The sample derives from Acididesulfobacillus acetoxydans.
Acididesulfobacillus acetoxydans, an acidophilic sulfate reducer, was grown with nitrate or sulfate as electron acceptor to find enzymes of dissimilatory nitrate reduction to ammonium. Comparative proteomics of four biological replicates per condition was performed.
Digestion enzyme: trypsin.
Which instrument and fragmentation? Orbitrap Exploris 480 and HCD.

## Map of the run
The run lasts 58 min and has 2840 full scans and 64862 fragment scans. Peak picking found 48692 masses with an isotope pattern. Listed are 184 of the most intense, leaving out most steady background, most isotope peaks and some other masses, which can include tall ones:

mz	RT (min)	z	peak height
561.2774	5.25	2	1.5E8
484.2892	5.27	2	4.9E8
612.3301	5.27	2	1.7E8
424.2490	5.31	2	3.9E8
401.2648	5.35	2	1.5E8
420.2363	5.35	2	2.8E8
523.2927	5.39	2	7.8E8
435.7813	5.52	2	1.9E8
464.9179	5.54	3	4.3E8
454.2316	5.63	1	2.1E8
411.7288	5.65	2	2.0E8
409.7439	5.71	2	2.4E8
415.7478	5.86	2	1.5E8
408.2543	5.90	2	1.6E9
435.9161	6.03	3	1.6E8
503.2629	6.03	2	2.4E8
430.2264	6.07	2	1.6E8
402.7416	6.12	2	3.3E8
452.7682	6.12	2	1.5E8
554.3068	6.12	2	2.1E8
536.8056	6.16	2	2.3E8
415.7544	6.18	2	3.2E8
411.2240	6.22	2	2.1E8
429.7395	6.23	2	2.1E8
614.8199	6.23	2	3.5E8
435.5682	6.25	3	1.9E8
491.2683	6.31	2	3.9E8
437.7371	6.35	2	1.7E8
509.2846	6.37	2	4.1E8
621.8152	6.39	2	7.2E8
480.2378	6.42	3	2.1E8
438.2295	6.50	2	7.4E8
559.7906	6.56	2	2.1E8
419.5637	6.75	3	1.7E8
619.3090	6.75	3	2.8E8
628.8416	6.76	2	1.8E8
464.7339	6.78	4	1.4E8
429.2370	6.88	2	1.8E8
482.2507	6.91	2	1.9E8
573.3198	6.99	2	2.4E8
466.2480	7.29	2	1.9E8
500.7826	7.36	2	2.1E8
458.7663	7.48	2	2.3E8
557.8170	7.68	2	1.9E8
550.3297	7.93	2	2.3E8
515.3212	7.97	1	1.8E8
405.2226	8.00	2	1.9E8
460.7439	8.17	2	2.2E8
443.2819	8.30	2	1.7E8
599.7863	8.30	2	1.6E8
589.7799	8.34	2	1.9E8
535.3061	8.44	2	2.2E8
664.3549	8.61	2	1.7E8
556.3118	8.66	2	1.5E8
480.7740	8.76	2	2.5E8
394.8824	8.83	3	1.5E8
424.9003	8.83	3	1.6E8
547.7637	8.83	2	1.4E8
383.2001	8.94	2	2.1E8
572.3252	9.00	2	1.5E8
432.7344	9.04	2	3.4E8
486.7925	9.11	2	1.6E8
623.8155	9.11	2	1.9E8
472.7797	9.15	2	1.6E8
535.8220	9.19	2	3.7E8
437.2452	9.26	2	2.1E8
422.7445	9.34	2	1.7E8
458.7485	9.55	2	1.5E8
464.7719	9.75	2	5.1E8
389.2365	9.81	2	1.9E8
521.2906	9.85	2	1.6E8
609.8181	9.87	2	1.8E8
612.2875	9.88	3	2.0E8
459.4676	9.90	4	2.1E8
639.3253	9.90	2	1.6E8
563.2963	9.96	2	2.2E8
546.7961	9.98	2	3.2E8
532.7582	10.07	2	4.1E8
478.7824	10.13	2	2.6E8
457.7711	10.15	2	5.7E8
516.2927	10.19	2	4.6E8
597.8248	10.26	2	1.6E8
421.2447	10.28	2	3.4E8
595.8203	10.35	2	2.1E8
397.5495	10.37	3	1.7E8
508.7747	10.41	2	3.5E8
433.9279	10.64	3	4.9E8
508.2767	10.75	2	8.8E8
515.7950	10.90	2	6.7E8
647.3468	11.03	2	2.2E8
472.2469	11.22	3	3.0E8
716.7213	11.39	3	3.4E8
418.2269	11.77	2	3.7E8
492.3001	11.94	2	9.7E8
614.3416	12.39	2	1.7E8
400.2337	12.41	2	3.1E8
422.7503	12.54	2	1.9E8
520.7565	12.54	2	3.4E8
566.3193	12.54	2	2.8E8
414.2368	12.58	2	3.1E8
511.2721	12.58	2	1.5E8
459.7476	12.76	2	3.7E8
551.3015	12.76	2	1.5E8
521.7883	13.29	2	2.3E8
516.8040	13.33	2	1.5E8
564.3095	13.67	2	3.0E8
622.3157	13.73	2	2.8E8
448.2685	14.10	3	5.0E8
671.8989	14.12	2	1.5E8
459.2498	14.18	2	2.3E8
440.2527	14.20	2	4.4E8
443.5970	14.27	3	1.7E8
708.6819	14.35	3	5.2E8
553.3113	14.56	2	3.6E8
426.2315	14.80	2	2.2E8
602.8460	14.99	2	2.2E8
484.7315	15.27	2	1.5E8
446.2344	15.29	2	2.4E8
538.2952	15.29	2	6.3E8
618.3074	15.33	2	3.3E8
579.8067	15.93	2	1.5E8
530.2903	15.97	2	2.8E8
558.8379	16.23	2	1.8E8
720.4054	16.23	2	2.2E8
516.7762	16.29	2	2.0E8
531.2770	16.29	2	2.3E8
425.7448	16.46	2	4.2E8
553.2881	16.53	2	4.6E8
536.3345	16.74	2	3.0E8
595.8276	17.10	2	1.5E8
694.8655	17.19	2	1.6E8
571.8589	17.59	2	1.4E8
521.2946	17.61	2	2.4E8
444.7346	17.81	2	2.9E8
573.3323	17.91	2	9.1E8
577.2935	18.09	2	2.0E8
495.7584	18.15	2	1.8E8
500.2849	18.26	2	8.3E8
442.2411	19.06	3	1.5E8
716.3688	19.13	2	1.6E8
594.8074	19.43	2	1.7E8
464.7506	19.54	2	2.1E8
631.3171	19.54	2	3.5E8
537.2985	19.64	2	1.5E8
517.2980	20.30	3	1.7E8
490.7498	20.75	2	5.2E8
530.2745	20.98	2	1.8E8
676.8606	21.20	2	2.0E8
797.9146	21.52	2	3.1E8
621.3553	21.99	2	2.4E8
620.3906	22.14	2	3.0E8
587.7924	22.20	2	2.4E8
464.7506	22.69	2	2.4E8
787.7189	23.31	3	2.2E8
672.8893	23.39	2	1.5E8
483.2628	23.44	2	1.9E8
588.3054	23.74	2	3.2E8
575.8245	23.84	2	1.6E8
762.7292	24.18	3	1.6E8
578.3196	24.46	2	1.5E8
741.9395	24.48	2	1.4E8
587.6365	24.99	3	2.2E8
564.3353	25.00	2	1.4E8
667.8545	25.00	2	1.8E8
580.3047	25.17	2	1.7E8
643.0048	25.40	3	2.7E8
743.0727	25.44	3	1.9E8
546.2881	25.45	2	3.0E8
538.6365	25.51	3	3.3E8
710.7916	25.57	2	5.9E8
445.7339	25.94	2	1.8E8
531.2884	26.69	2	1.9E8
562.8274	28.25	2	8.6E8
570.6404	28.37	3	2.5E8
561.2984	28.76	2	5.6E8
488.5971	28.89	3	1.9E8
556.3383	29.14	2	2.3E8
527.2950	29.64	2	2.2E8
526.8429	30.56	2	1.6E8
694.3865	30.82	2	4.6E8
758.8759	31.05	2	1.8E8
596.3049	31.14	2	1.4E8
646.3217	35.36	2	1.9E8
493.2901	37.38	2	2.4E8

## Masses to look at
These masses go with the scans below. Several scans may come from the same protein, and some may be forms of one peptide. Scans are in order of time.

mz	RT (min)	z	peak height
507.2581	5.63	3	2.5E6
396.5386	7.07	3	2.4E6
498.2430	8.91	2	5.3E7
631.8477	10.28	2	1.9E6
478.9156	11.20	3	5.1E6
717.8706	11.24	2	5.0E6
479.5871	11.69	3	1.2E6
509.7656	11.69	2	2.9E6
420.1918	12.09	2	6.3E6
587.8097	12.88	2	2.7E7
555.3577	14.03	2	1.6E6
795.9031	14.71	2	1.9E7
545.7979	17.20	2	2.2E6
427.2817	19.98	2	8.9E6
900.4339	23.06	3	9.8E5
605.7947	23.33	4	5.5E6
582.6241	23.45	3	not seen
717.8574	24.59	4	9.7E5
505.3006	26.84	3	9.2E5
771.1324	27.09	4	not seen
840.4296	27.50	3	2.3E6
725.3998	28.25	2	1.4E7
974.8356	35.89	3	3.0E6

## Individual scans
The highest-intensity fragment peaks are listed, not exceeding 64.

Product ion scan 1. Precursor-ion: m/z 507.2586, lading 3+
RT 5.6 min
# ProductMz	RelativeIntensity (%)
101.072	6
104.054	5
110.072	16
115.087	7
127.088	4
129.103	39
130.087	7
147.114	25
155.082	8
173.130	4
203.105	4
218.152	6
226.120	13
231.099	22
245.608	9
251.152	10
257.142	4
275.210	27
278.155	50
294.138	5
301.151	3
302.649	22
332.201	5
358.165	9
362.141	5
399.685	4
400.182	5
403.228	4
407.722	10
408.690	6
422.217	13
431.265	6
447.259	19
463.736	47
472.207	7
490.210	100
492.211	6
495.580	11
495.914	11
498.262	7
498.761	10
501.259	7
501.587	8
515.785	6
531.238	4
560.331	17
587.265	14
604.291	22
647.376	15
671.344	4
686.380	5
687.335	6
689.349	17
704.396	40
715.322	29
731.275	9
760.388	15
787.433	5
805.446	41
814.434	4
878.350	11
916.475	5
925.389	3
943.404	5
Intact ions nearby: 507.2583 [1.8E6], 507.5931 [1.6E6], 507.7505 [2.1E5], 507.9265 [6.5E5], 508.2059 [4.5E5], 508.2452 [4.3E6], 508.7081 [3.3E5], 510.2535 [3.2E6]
Labelled peaks: 101.072: immonium Q, 104.054: immonium M, 129.103: y1-H2O, 130.087: y1-NH3, 147.114: y1, 226.120: int(PQ), 245.608: b4(2+), 275.210: y2, 294.138: b5(2+), 301.151: int(GDK), 358.165: b6(2+), 399.685: b7-H2O(2+), 403.228: y8(2+), 408.690: b7(2+), 447.259: y4, 472.207: b9-NH3(2+), 490.210: b4, 501.259: prec-H2O(3+), 501.587: prec-NH3(3+), 515.785: y10(2+), 587.265: b5, 647.376: y6, 686.380: y7-H2O, 687.335: b13(2+), 704.396: y7, 715.322: b6, 760.388: prec(2+), 787.433: y8-H2O, 805.446: y8, 916.475: y9-NH3, 943.404: b9-NH3
Putative IDs:
  MRSDPQTGSLGDKK [0.99]

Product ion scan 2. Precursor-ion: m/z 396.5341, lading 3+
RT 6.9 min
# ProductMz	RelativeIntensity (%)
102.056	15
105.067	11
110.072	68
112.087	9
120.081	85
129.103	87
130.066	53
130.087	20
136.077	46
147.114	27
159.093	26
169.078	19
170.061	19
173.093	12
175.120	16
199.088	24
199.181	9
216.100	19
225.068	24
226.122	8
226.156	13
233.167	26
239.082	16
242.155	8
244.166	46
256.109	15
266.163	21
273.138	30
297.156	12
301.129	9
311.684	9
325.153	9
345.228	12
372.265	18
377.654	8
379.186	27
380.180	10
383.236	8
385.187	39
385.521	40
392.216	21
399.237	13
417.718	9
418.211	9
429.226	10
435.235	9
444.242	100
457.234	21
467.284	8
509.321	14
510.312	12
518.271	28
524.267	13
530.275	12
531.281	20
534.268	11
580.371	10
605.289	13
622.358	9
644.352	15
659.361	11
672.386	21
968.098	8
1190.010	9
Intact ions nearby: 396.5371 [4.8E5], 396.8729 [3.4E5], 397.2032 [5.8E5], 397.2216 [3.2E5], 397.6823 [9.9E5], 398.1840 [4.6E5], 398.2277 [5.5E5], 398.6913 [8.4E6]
Labelled peaks: none made
Putative IDs: not identified

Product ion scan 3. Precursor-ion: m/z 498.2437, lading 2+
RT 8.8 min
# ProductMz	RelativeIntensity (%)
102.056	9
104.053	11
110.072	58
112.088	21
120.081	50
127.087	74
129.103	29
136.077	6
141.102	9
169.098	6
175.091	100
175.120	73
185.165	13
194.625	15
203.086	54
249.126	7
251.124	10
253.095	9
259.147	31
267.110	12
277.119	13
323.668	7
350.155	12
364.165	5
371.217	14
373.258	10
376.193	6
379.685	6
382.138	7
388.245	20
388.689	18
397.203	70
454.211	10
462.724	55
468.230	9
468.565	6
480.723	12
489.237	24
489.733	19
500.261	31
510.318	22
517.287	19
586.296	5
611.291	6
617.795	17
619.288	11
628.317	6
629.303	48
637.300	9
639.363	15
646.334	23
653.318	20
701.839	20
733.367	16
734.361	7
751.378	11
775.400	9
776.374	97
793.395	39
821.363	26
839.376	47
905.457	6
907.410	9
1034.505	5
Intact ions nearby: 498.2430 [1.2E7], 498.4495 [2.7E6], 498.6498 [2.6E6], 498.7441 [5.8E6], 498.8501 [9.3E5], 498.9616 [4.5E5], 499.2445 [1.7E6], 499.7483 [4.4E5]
Labelled peaks: 102.056: immonium E, 104.053: immonium M, 112.088: immonium R-NH3, 120.081: immonium F, 175.091: a2, 175.120: y1, 203.086: b2, 249.126: int(FE-CO), 259.147: y4(2+), 277.119: int(FE), 323.668: y5(2+), 350.155: b3, 371.217: y3-NH3, 388.245: y3, 388.689: y6-NH3(2+), 397.203: y6(2+), 454.211: y7-NH3(2+), 462.724: y7(2+), 489.237: prec-H2O(2+), 489.733: prec-NH3(2+), 500.261: y4-NH3, 517.287: y4, 628.317: y5-H2O, 629.303: y5-NH3, 646.334: y5, 776.374: y6-NH3, 793.395: y6, 821.363: b7, 907.410: y7-NH3
Putative IDs:
  AMFEEGRR [0.99]
Probably mixed in: VLKDHEPEHPAAEEEHEHVVR (5+), giving 373.258: y3, 510.318: y4, 639.363: y5, 1034.505: y8

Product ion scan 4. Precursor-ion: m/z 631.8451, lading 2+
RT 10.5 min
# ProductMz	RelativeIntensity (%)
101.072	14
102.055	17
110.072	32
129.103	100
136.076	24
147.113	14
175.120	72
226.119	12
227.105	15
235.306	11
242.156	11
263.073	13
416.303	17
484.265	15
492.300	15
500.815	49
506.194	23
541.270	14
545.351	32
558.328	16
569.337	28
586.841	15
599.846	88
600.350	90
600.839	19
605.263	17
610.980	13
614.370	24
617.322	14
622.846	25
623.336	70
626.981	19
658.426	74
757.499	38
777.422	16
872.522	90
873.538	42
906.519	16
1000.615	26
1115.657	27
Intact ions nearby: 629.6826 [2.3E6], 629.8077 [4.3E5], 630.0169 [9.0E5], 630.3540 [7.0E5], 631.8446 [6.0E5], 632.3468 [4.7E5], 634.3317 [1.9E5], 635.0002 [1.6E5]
Labelled peaks: 102.055: immonium E, 175.120: y1, 263.073: b2, 416.303: y3, 492.300: y8-NH3(2+), 500.815: y8(2+), 506.194: b4, 545.351: y4, 558.328: y9(2+), 599.846: prec-CH4SO(2+), 600.350: prec-CH4SO(2+)+i, 605.263: b5, 622.846: prec-H2O(2+), 623.336: prec-NH3(2+), 658.426: y5, 757.499: y6, 872.522: y7, 1000.615: y8, 1115.657: y9
Putative IDs:
  M[Oxidation]DKDVLELKR [0.99]

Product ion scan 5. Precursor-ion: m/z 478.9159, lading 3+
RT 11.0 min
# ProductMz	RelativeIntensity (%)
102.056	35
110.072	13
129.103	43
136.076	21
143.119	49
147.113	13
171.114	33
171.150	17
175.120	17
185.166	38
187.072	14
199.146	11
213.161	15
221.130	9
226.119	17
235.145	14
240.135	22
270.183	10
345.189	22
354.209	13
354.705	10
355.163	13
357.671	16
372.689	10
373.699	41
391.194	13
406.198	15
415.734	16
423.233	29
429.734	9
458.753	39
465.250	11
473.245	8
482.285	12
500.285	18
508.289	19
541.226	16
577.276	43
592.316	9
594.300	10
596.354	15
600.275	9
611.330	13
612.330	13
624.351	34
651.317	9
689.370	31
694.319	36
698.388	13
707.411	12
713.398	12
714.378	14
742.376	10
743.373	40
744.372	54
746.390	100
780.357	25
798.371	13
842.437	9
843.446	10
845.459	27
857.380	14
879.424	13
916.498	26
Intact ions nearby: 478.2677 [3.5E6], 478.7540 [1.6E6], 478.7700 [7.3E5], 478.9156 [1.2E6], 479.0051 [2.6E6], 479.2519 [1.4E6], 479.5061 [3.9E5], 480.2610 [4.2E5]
Labelled peaks: 102.056: immonium E, 110.072: immonium H, 175.120: y1, 357.671: y5(2+), 391.194: y3, 406.198: y6(2+), 429.734: b7(2+), 577.276: y4, 596.354: a5, 624.351: b5
Putative IDs:
  LRPQEPHWSER [0.90]
Probably mixed in: EKPQEGEVVAVGPGKMEK (4+), giving 147.113: y1, 592.316: y5, 689.370: y6, 746.390: y7, 798.371: b7, 845.459: y8, 916.498: y9

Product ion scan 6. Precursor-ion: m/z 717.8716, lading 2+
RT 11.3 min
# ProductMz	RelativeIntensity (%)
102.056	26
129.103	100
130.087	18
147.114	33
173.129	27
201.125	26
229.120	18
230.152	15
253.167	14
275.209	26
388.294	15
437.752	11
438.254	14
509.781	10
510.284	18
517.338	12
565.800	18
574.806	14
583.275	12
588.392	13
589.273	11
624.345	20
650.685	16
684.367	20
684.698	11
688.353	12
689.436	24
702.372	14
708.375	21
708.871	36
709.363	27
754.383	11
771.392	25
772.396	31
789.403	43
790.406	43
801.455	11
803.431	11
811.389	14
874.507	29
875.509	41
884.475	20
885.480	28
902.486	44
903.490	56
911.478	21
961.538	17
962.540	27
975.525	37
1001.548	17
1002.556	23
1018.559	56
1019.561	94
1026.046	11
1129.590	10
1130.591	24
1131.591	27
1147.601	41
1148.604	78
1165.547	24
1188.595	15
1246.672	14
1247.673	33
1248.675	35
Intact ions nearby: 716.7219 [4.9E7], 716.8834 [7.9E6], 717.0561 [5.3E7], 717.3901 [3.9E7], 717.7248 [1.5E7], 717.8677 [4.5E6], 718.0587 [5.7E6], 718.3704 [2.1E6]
Labelled peaks: 102.056: immonium E, 253.167: b2-NH3, 583.275: y9(2+), 624.345: b5, 708.871: prec-H2O(2+), 709.363: prec-NH3(2+), 811.389: y6, 1165.547: y9
Putative IDs:
  LRPQEPHWSER [0.90]
Probably mixed in: VTKEETTIVEGSGQTAEIKK (3+), giving 147.114: y1, 201.125: b2, 275.209: y2, 388.294: y3, 517.338: y4, 688.353: b6, 789.403: b7, 874.507: y8, 902.486: b8, 961.538: y9, 1018.559: y10, 1147.601: y11, 1246.672: y12

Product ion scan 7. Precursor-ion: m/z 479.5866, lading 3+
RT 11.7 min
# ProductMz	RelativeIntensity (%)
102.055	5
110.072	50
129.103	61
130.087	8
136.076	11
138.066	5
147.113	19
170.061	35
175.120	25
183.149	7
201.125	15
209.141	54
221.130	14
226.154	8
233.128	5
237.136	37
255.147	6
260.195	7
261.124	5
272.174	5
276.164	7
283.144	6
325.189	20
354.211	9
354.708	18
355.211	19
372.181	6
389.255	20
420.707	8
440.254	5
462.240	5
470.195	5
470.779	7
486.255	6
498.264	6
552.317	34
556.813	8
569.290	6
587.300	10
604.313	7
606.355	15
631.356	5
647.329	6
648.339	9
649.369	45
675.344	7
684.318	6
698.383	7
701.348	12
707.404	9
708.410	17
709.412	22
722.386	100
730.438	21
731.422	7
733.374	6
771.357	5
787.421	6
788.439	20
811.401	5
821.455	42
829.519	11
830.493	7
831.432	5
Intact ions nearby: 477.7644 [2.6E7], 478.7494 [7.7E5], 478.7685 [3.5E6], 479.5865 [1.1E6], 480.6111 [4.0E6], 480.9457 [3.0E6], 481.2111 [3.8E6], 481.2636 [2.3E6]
Labelled peaks: 102.055: immonium E, 136.076: immonium Y, 175.120: y1, 276.164: y2, 325.189: y5(2+), 389.255: y3, 486.255: b4, 552.317: y4, 569.290: b5-H2O, 587.300: b5, 631.356: y5-H2O, 649.369: y5, 684.318: b6-NH3, 701.348: b6, 771.357: b7-NH3
Putative IDs:
  KIEDTNSPYITR [0.99]

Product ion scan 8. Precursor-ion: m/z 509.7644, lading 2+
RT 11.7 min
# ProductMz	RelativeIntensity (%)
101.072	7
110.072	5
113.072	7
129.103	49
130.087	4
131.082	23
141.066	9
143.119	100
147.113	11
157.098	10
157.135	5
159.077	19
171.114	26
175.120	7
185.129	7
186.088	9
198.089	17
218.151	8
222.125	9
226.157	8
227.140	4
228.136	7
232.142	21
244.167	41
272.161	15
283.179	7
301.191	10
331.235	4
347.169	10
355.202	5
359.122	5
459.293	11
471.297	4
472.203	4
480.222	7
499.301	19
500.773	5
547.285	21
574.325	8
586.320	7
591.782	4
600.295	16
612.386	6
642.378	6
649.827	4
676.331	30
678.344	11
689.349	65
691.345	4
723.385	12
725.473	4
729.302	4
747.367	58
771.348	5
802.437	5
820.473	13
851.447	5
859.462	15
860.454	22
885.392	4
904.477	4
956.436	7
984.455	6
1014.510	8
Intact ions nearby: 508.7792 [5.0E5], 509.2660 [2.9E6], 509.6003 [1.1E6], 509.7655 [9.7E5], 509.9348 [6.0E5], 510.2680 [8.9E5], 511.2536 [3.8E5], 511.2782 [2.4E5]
Labelled peaks: 131.082: a2, 141.066: b2-H2O, 159.077: b2, 175.120: y1, 232.142: y2, 244.167: a3, 272.161: b3, 347.169: y3, 547.285: y5, 676.331: y6, 747.367: y7, 860.454: y8
Putative IDs:
  SAIAESIN[Deamidated]GR [0.99]

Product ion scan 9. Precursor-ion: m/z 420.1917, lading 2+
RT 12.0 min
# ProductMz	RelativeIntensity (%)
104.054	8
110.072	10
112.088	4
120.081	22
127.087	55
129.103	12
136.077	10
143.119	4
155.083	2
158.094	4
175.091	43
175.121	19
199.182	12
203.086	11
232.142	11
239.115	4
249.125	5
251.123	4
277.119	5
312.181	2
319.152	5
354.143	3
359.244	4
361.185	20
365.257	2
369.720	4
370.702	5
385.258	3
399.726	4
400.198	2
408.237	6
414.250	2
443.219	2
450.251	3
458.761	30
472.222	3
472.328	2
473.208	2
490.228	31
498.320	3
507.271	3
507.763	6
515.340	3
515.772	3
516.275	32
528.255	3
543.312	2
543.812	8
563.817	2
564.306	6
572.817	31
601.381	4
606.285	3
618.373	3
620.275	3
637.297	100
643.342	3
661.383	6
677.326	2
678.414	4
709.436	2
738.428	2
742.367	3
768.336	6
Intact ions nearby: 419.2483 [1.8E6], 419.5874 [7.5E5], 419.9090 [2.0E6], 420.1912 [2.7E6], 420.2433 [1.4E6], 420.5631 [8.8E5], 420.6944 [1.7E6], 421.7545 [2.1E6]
Against scan 3, the neutral mass is about 156.10 Da lighter. Recurring here: scan 3's b2 and y1. Moved by the same mass, divided by the ion's charge: that scan's y3 to 232.142 (y2 here), y4 to 361.185 (y3 here), y5 to 490.228 (y4 here), y6 to 637.297 (y5 here), y6(2+) to 319.152 (y5(2+) here).
Labelled peaks: 104.054: immonium M, 112.088: immonium R-NH3, 120.081: immonium F, 158.094: y1-NH3, 175.091: a2, 175.121: y1, 203.086: b2, 232.142: y2, 249.125: int(FE-CO), 277.119: int(FE), 319.152: y5(2+), 361.185: y3, 472.222: y4-H2O, 490.228: y4, 620.275: y5-NH3, 637.297: y5, 768.336: y6
Putative IDs:
  AMFEEGR [0.99]

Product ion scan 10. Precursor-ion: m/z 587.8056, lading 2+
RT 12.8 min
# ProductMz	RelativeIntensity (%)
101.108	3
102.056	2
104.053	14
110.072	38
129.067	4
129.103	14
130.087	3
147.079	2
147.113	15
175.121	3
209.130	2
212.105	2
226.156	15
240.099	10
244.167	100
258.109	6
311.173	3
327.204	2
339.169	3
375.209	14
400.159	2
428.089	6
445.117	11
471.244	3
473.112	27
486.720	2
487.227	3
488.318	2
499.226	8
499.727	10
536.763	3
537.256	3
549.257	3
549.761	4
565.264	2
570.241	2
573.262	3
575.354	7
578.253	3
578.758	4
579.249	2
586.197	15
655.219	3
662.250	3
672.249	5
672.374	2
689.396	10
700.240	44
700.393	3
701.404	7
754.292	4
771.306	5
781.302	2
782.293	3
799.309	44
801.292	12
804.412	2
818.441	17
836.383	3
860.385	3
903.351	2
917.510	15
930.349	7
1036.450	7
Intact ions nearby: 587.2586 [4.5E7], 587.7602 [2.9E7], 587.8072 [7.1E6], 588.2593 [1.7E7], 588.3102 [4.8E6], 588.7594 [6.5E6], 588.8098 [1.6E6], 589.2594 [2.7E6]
Labelled peaks: 102.056: a1, 175.121: y1, 240.099: b2-H2O, 258.109: b2, 339.169: b3-H2O, 488.318: y4, 575.354: y5, 672.374: y6-NH3, 689.396: y6, 818.441: y7, 917.510: y8
Putative IDs:
  EQVENSSLIR [0.90]

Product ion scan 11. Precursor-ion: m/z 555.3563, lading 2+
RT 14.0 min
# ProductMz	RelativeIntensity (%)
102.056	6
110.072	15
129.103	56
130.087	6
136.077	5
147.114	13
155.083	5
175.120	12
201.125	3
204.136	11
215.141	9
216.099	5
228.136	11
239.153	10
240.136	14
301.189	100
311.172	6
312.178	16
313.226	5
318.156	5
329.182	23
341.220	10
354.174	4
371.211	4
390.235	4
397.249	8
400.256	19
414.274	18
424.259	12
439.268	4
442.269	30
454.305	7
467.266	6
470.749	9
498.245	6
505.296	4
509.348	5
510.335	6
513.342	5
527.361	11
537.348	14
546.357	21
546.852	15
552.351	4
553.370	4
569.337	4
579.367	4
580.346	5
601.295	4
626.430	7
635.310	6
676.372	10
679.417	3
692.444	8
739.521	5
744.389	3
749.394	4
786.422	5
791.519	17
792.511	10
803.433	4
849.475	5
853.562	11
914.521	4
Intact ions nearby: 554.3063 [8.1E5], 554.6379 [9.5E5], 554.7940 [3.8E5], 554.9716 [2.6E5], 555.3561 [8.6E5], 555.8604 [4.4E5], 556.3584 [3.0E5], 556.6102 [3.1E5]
Labelled peaks: 129.103: y1-H2O, 130.087: y1-NH3, 147.114: y1, 155.083: int(PG), 204.136: y2, 228.136: int(NI), 239.153: b2-H2O, 240.136: b2-NH3, 301.189: y3, 341.220: int(NIL), 354.174: b3-NH3, 371.211: b3, 400.256: y4, 454.305: int(NILI), 467.266: b4-NH3, 513.342: y5, 546.357: prec-H2O(2+), 546.852: prec-NH3(2+), 579.367: b5-H2O, 580.346: b5-NH3, 626.430: y6, 692.444: b6-H2O, 739.521: y7, 791.519: b7-H2O, 792.511: b7-NH3, 853.562: y8
Putative IDs:
  QKNILIVPGK [0.99]

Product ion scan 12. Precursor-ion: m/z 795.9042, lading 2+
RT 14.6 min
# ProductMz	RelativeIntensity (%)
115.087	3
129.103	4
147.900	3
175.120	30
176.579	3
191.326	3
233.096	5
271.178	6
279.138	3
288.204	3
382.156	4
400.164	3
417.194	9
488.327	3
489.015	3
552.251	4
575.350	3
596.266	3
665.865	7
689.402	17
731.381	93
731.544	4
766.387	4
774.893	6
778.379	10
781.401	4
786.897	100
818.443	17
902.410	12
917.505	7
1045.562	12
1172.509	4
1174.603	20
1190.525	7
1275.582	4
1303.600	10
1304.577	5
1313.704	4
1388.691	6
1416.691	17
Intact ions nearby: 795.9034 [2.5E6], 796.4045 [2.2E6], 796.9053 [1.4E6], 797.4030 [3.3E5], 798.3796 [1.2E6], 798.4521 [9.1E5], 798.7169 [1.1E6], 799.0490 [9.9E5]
Against scan 10, this peptide measures about 416.20 Da heavier. The peaks in common include that scan's y1, y4, y5, y6, y7 and y8.
Labelled peaks: 175.120: y1, 233.096: a2, 271.178: y2-NH3, 288.204: y2, 400.164: b3-NH3, 417.194: b3, 488.327: y4, 552.251: b9(2+), 575.350: y5, 665.865: y11(2+), 689.402: y6, 731.381: y12(2+), 786.897: prec-H2O(2+), 818.443: y7, 902.410: b7, 917.505: y8, 1045.562: y9, 1172.509: b10-H2O, 1174.603: y10, 1190.525: b10, 1303.600: b11, 1313.704: y11-NH3, 1388.691: a12, 1416.691: b12
Putative IDs:
  EMREQVENSSLIR [0.99]

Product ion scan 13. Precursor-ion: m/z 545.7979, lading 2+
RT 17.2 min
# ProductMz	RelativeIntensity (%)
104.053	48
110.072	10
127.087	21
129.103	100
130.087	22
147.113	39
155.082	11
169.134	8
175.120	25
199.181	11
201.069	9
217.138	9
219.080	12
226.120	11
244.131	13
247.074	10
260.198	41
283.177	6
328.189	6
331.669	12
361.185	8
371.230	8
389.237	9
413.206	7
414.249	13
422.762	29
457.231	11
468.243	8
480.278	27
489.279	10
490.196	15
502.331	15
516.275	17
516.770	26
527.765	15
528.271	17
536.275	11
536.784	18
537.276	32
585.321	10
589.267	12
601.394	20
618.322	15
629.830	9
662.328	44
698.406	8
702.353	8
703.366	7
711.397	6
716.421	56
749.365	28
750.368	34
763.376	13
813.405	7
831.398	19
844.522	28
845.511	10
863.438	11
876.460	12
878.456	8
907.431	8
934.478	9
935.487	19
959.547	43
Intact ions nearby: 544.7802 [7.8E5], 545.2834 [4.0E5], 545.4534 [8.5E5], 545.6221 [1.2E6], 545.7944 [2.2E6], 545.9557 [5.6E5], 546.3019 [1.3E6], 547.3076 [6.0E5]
Labelled peaks: 104.053: immonium M, 129.103: y1-H2O, 130.087: y1-NH3, 147.113: y1, 219.080: a2, 244.131: int(DK), 247.074: b2, 260.198: y2, 328.189: int(DVL), 371.230: y3-H2O, 389.237: y3, 414.249: y7-NH3(2+), 422.762: y7(2+), 457.231: int(DVLE), 480.278: y8(2+), 490.196: b4, 502.331: y4, 589.267: b5, 601.394: y5, 698.406: y6-H2O, 702.353: b6, 716.421: y6, 831.398: b7, 844.522: y7, 959.547: y8
Putative IDs:
  MDKDVLELK [0.99]

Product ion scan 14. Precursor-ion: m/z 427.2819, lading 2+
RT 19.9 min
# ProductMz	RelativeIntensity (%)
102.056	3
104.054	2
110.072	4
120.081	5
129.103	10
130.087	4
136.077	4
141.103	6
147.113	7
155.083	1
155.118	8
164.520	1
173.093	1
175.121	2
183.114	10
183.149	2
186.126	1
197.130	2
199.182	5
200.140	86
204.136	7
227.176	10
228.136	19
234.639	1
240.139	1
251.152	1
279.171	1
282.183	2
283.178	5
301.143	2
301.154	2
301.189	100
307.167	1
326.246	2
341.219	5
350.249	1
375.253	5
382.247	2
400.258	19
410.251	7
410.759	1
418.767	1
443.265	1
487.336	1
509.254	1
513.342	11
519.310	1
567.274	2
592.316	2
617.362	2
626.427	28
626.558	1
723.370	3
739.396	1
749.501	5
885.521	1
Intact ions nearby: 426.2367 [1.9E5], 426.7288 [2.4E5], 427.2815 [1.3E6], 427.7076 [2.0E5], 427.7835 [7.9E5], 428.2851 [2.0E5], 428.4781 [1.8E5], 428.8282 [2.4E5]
Relative to scan 11, this peptide measures about 256.15 Da lighter. Shared peaks include that scan's y1, y2, y3, y4, y5 and y6.
Labelled peaks: 129.103: y1-H2O, 130.087: y1-NH3, 147.113: y1, 155.083: int(PG), 186.126: y2-H2O, 197.130: int(VP), 199.182: int(IL-CO), 200.140: a2, 204.136: y2, 227.176: int(IL), 228.136: b2, 283.178: y3-H2O, 301.189: y3, 326.246: int(LIV), 341.219: b3, 382.247: y4-H2O, 400.258: y4, 418.767: prec-NH3(2+), 513.342: y5, 626.427: y6
Putative IDs:
  NILIVPGK [0.99]

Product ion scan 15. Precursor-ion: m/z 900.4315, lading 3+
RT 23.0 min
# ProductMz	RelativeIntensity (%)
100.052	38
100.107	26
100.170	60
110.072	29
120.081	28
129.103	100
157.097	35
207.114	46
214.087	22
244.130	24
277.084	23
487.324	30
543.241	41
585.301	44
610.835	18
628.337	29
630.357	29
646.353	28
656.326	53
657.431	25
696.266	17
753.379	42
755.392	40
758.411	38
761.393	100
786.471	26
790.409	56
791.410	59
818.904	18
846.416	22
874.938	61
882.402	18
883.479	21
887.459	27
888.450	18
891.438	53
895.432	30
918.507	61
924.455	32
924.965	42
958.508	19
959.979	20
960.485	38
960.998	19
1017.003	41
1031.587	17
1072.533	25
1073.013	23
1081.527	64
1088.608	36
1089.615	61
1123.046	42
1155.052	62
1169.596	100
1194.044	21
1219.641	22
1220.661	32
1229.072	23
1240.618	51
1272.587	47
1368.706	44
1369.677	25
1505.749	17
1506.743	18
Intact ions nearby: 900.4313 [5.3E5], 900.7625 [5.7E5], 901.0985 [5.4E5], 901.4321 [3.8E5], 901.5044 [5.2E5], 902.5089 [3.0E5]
Labelled peaks: 110.072: immonium H, 120.081: immonium F, 129.103: a2, 157.097: b2, 244.130: b3, 277.084: int(M[Oxidation]E), 585.301: y11(2+), 630.357: y6, 656.326: y13(2+), 753.379: y15(2+), 758.411: y7, 846.416: y16(2+), 874.938: y17(2+), 887.459: y8, 924.455: y18(2+), 924.965: y18(2+)+i, 958.508: y9, 959.979: y19(2+), 960.485: y19(2+)+i, 1017.003: y20(2+), 1072.533: y10, 1073.013: y21-NH3(2+), 1081.527: y21(2+), 1123.046: y22-CH4SO(2+), 1155.052: y22(2+), 1169.596: y11, 1240.618: y12, 1368.706: y14, 1505.749: y15, 1506.743: y15+i
Putative IDs:
  GVSFM[Oxidation]ENAVGWHGAAPNAEQGQQGLK [0.99]

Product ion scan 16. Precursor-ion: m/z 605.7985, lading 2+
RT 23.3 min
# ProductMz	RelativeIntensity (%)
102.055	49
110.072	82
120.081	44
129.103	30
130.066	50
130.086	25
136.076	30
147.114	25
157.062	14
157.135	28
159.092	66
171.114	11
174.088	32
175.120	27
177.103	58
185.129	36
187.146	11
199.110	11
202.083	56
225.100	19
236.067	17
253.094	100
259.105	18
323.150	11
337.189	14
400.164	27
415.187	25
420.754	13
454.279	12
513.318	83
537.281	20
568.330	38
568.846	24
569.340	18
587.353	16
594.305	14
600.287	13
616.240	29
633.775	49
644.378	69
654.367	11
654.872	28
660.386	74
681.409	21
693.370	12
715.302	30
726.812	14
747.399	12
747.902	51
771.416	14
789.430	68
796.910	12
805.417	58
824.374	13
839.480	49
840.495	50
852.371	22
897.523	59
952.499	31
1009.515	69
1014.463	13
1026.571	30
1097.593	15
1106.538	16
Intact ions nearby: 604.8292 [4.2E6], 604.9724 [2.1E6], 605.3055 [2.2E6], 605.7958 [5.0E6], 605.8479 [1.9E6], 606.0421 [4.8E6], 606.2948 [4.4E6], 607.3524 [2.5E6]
Labelled peaks: 102.055: immonium E, 120.081: immonium F, 136.076: immonium Y, 174.088: a2, 175.120: y1, 202.083: b2, 259.105: b3, 513.318: y4, 660.386: y5, 771.416: y6-H2O, 789.430: y6, 952.499: y7, 1009.515: y8
Putative IDs:
  NSGYEFPLQR [0.99]
Probably mixed in: DHFTDVHPTTDWEGTINHAVK (4+), giving 147.114: y1, 253.094: b2, 400.164: b3, 454.279: y4, 616.240: b5, 681.409: y6, 839.480: y8, 852.371: b7

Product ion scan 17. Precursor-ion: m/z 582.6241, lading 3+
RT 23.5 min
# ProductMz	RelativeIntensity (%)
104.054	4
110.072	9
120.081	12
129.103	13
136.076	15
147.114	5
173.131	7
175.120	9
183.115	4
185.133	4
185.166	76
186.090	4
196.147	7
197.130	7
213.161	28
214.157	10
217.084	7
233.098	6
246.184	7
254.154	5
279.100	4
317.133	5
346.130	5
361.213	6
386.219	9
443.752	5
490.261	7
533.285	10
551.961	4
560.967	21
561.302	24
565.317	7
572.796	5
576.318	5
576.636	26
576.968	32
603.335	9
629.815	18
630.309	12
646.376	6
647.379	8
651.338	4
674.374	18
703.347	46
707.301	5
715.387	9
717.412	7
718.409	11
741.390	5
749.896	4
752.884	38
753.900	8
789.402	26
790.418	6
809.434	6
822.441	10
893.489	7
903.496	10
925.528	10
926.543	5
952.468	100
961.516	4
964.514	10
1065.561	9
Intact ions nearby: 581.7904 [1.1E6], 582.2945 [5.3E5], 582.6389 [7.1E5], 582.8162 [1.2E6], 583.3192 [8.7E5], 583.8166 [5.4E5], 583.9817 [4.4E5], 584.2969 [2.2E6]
Labelled peaks: 104.054: immonium M, 175.120: y1, 217.084: b2, 346.130: b3, 533.285: y9-H2O(2+), 651.338: y11(2+), 715.387: y5, 925.528: y7
Putative IDs:
  TDEVMSSAPLPEKWR [0.90]
Probably mixed in: VIYDAIEDVK (2+), giving 147.114: y1, 213.161: b2, 246.184: y2, 603.335: y5, 674.374: y6, 789.402: y7, 952.468: y8

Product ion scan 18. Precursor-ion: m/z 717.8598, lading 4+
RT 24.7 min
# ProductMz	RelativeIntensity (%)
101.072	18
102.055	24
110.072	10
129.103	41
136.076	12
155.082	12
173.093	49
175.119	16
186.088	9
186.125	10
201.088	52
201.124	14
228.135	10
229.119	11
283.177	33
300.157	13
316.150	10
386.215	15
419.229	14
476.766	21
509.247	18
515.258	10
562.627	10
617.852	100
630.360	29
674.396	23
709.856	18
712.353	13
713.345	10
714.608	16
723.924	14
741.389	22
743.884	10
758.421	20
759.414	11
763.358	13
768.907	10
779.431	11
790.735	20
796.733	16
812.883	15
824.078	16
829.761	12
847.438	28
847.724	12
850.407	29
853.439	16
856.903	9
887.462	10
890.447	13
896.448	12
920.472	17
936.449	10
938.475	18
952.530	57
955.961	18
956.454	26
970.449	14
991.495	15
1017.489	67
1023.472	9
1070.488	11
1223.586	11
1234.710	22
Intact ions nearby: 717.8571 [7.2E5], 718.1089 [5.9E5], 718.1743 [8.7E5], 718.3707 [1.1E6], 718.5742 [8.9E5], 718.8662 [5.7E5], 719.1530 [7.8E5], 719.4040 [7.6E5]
Compared with scan 15, this peptide measures about 169.14 Da heavier. Recurring here: that scan's y6, y7 and y8.
Labelled peaks: 101.072: immonium Q, 102.055: immonium E, 110.072: immonium H, 129.103: y1-H2O, 186.125: b2, 630.360: y6, 713.345: prec-H2O(4+), 741.389: y7-NH3, 758.421: y7, 850.407: b17(2+), 887.462: y8, 955.961: b19(2+)
Putative IDs:
  GKGVSFMENAVGWHGAAPNAEQGQQGLK [0.60]

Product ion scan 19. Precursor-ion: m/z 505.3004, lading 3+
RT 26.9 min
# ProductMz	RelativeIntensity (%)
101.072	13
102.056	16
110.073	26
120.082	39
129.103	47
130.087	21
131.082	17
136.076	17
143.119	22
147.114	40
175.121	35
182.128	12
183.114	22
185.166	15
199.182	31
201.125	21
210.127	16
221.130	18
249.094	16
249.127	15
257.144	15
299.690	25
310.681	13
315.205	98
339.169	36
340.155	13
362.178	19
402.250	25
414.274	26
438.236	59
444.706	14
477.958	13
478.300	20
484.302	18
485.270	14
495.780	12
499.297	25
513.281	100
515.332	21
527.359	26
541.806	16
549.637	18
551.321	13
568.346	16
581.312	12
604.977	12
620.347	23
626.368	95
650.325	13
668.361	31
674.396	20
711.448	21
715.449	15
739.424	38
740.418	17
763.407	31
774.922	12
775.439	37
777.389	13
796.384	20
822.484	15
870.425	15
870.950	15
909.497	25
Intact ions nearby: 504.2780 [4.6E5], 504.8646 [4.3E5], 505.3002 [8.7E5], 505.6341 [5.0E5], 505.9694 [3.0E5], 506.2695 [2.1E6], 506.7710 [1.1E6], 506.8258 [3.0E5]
Labelled peaks: 101.072: immonium Q, 129.103: y1-H2O, 130.087: y1-NH3, 147.114: y1, 201.125: y2-NH3, 257.144: b4(2+), 315.205: y3, 362.178: int(LTM[Oxidation]), 414.274: y4, 485.270: b8-H2O(2+), 499.297: prec-H2O(3+), 513.281: b4, 527.359: y5, 541.806: b9-H2O(2+), 626.368: b5, 674.396: y6, 711.448: y7-CH4SO, 775.439: y7, 822.484: b7-H2O
Putative IDs:
  LRQDILTM[Oxidation]LVPAK [0.99]

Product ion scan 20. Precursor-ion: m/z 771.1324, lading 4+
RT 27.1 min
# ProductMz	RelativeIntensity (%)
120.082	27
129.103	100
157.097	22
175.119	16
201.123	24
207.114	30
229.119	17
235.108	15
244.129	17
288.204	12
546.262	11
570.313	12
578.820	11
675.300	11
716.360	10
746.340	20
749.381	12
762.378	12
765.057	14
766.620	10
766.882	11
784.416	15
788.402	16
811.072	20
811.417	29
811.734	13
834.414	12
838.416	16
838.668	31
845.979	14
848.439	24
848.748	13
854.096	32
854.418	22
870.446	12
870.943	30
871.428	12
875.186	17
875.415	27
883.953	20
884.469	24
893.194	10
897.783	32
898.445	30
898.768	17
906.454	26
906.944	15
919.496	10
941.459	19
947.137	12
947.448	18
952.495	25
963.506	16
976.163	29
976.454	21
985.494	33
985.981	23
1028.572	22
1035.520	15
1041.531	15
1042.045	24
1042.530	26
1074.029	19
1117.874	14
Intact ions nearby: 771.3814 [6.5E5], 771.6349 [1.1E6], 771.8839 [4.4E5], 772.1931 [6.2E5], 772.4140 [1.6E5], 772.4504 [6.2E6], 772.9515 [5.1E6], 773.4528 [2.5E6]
Labelled peaks: 120.082: immonium F, 129.103: a2, 157.097: b2, 175.119: y1, 244.129: b3, 288.204: y2, 570.313: y10-NH3(2+), 578.820: y10(2+), 716.360: y20(3+), 749.381: y21(3+), 766.620: prec-H2O(4+), 766.882: prec-NH3(4+), 784.416: y14(2+), 811.072: y23(3+), 811.417: y15-NH3(2+), 854.096: y24(3+), 883.953: y17(2+), 897.783: y25(3+), 952.495: y18(2+), 1028.572: y9, 1074.029: y20(2+)
Putative IDs:
  GVSFMENAVGWHGAAPNAEQGQQGLKELR [0.99]

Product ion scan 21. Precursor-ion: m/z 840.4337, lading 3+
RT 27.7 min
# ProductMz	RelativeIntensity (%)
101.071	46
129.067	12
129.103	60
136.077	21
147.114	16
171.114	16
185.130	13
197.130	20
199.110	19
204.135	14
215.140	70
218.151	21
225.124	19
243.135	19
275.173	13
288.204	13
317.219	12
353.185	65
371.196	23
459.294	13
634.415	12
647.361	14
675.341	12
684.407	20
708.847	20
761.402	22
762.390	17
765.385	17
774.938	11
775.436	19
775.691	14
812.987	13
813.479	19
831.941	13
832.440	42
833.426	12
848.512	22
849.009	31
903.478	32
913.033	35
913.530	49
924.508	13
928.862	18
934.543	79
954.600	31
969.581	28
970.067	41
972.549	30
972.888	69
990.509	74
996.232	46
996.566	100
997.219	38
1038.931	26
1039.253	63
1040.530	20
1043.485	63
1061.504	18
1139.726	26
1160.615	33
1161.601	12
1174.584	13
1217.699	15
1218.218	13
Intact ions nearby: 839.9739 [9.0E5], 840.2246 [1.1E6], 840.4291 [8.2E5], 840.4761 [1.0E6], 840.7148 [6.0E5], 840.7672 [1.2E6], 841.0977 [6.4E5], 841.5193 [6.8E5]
Labelled peaks: 101.071: immonium Q, 129.103: y1-H2O, 147.114: y1, 204.135: y2, 275.173: y3, 459.294: y5, 647.361: y7, 708.847: b15(2+), 761.402: y8, 765.385: b16(2+), 832.440: y9, 903.478: y10, 990.509: y11, 1043.485: b11-H2O, 1061.504: b11, 1160.615: y13, 1174.584: b12
Putative IDs:
  KTPGVDMSTGSLGQGLSAANGMALAGK [0.99]
Probably mixed in: ELQANPNRPAAGTVIEAELDKGKGPVATVLVAK (4+), giving 218.151: y2, 243.135: b2, 317.219: y3, 371.196: b3, 954.600: y10, 1139.726: y12

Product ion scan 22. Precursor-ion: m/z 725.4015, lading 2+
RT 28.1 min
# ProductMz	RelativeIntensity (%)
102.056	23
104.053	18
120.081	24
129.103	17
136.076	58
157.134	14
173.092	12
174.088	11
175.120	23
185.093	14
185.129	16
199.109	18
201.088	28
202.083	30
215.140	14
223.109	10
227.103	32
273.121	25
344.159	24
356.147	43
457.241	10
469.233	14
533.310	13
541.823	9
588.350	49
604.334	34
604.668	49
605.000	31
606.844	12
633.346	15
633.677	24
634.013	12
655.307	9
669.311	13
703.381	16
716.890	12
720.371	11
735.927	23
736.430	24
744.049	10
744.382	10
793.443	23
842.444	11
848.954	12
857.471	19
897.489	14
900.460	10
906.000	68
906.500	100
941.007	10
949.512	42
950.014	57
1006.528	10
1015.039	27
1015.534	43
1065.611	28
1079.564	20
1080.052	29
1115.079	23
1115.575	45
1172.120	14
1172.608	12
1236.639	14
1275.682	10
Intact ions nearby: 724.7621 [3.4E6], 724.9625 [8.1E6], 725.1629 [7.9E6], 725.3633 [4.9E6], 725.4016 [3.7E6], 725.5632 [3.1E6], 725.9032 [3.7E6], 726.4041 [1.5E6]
Labelled peaks: 102.056: immonium E, 120.081: immonium F, 136.076: immonium Y, 175.120: y1, 533.310: y9-NH3(2+), 541.823: y9(2+), 606.844: y10-NH3(2+), 716.890: prec-NH3(2+), 1065.611: y9-NH3, 1275.682: b11
Putative IDs:
  GYFPREELLGLR [0.60]
Probably mixed in: NSAALESYSPEELAEMSPQDAERLGIKDGERVK (5+), giving 202.083: b2, 273.121: b3, 344.159: b4, 457.241: b5, 588.350: y5

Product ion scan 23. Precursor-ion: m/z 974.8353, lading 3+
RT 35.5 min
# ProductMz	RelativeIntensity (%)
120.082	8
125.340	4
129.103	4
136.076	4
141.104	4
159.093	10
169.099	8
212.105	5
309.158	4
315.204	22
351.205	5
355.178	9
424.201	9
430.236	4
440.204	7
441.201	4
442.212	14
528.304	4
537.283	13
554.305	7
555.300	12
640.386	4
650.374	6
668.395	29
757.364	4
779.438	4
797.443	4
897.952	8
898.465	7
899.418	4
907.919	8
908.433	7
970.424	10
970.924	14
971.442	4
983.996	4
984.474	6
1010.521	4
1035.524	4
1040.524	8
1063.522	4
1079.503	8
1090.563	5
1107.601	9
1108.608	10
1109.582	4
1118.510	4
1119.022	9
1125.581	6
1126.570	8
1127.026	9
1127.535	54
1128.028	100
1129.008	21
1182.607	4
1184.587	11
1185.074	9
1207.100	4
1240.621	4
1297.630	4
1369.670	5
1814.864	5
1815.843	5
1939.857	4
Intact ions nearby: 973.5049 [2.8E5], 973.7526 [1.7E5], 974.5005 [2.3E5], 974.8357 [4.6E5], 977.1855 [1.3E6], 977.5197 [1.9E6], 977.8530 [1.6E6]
Labelled peaks: 120.082: immonium F, 129.103: y1-H2O, 554.305: y10(2+), 668.395: y6, 757.364: b14-H2O(2+), 779.438: y7-H2O, 797.443: y7, 899.418: b17-H2O(2+), 908.433: b17(2+), 1035.524: b10, 1063.522: b20(2+), 1090.563: y10-NH3, 1107.601: y10, 1108.608: y10+i, 1119.022: b21-H2O(2+), 1128.028: b21(2+), 1297.630: b12, 1369.670: y25(2+), 1815.843: b17
Putative IDs:
  LAEIHGAEN[Deamidated]VFDFSLGNPNVEPPVEVK [0.45]

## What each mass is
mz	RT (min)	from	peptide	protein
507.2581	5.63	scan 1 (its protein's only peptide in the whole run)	MRSDPQTGSLGDKK	Major facilitator super MFS 1 (A0A8S0XXB1) (rests on one peptide)
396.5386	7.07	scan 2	unlabelled	-
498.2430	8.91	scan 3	AMFEEGRR	Aminotransferase (A0A8S0WNT7)
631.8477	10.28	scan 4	M[Oxidation]DKDVLELKR	1-deoxy-D-xylulose-5-phosphate synthase (A0A8S0WKY8)
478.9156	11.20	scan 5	LRPQEPHWSER	1-deoxy-D-xylulose-5-phosphate synthase (A0A8S0WKY8)
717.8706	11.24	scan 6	LRPQEPHWSER	1-deoxy-D-xylulose-5-phosphate synthase (A0A8S0WKY8)
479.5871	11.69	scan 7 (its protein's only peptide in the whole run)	KIEDTNSPYITR	Molybdopterin molybdenumtransferase (A0A8S0W7M0) (rests on one peptide)
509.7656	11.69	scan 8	SAIAESIN[Deamidated]GR	Aminotransferase (A0A8S0WNT7)
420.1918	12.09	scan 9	AMFEEGR	Aminotransferase (A0A8S0WNT7)
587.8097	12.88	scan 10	EQVENSSLIR	Aminotransferase (A0A8S0WNT7)
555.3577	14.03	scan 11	QKNILIVPGK	Aminotransferase (A0A8S0WNT7)
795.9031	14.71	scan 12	EMREQVENSSLIR	Aminotransferase (A0A8S0WNT7)
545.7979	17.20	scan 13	MDKDVLELK	1-deoxy-D-xylulose-5-phosphate synthase (A0A8S0WKY8)
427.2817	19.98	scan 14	NILIVPGK	Aminotransferase (A0A8S0WNT7)
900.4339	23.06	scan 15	GVSFM[Oxidation]ENAVGWHGAAPNAEQGQQGLK	1-deoxy-D-xylulose-5-phosphate synthase (A0A8S0WKY8)
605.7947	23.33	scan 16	NSGYEFPLQR	Competence protein ComM (A0A8S0XCN3)
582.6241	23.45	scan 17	TDEVMSSAPLPEKWR	1-deoxy-D-xylulose-5-phosphate synthase (A0A8S0WKY8)
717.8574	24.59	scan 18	GKGVSFMENAVGWHGAAPNAEQGQQGLK (uncertain)	1-deoxy-D-xylulose-5-phosphate synthase (A0A8S0WKY8), if the peptide is right
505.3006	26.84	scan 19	LRQDILTM[Oxidation]LVPAK	1-deoxy-D-xylulose-5-phosphate synthase (A0A8S0WKY8)
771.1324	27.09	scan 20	GVSFMENAVGWHGAAPNAEQGQQGLKELR	1-deoxy-D-xylulose-5-phosphate synthase (A0A8S0WKY8)
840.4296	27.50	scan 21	KTPGVDMSTGSLGQGLSAANGMALAGK	1-deoxy-D-xylulose-5-phosphate synthase (A0A8S0WKY8)
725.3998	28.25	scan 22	GYFPREELLGLR (uncertain)	1-deoxy-D-xylulose-5-phosphate synthase (A0A8S0WKY8), if the peptide is right
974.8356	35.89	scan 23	LAEIHGAEN[Deamidated]VFDFSLGNPNVEPPVEVK (only a guess)	Aminotransferase (A0A8S0WNT7), if the peptide is right

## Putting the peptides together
- Scans 3, 8, 9, 10, 11, 12 and 14: 7 peptides of Aminotransferase (DEACI_0575, A0A8S0WNT7). These scans cover residues 5-25, 81-90 and 351-360 of its 394 residues. Scan 23 may belong here too.
- Scans 4, 5, 6, 13, 15, 17, 19, 20 and 21: 8 peptides of 1-deoxy-D-xylulose-5-phosphate synthase (DEACI_0331, A0A8S0WKY8). These scans cover residues 1-10, 15-27, 51-61, 108-134, 186-200 and 243-271 of its 278 residues. Scans 18 and 22 may belong here too.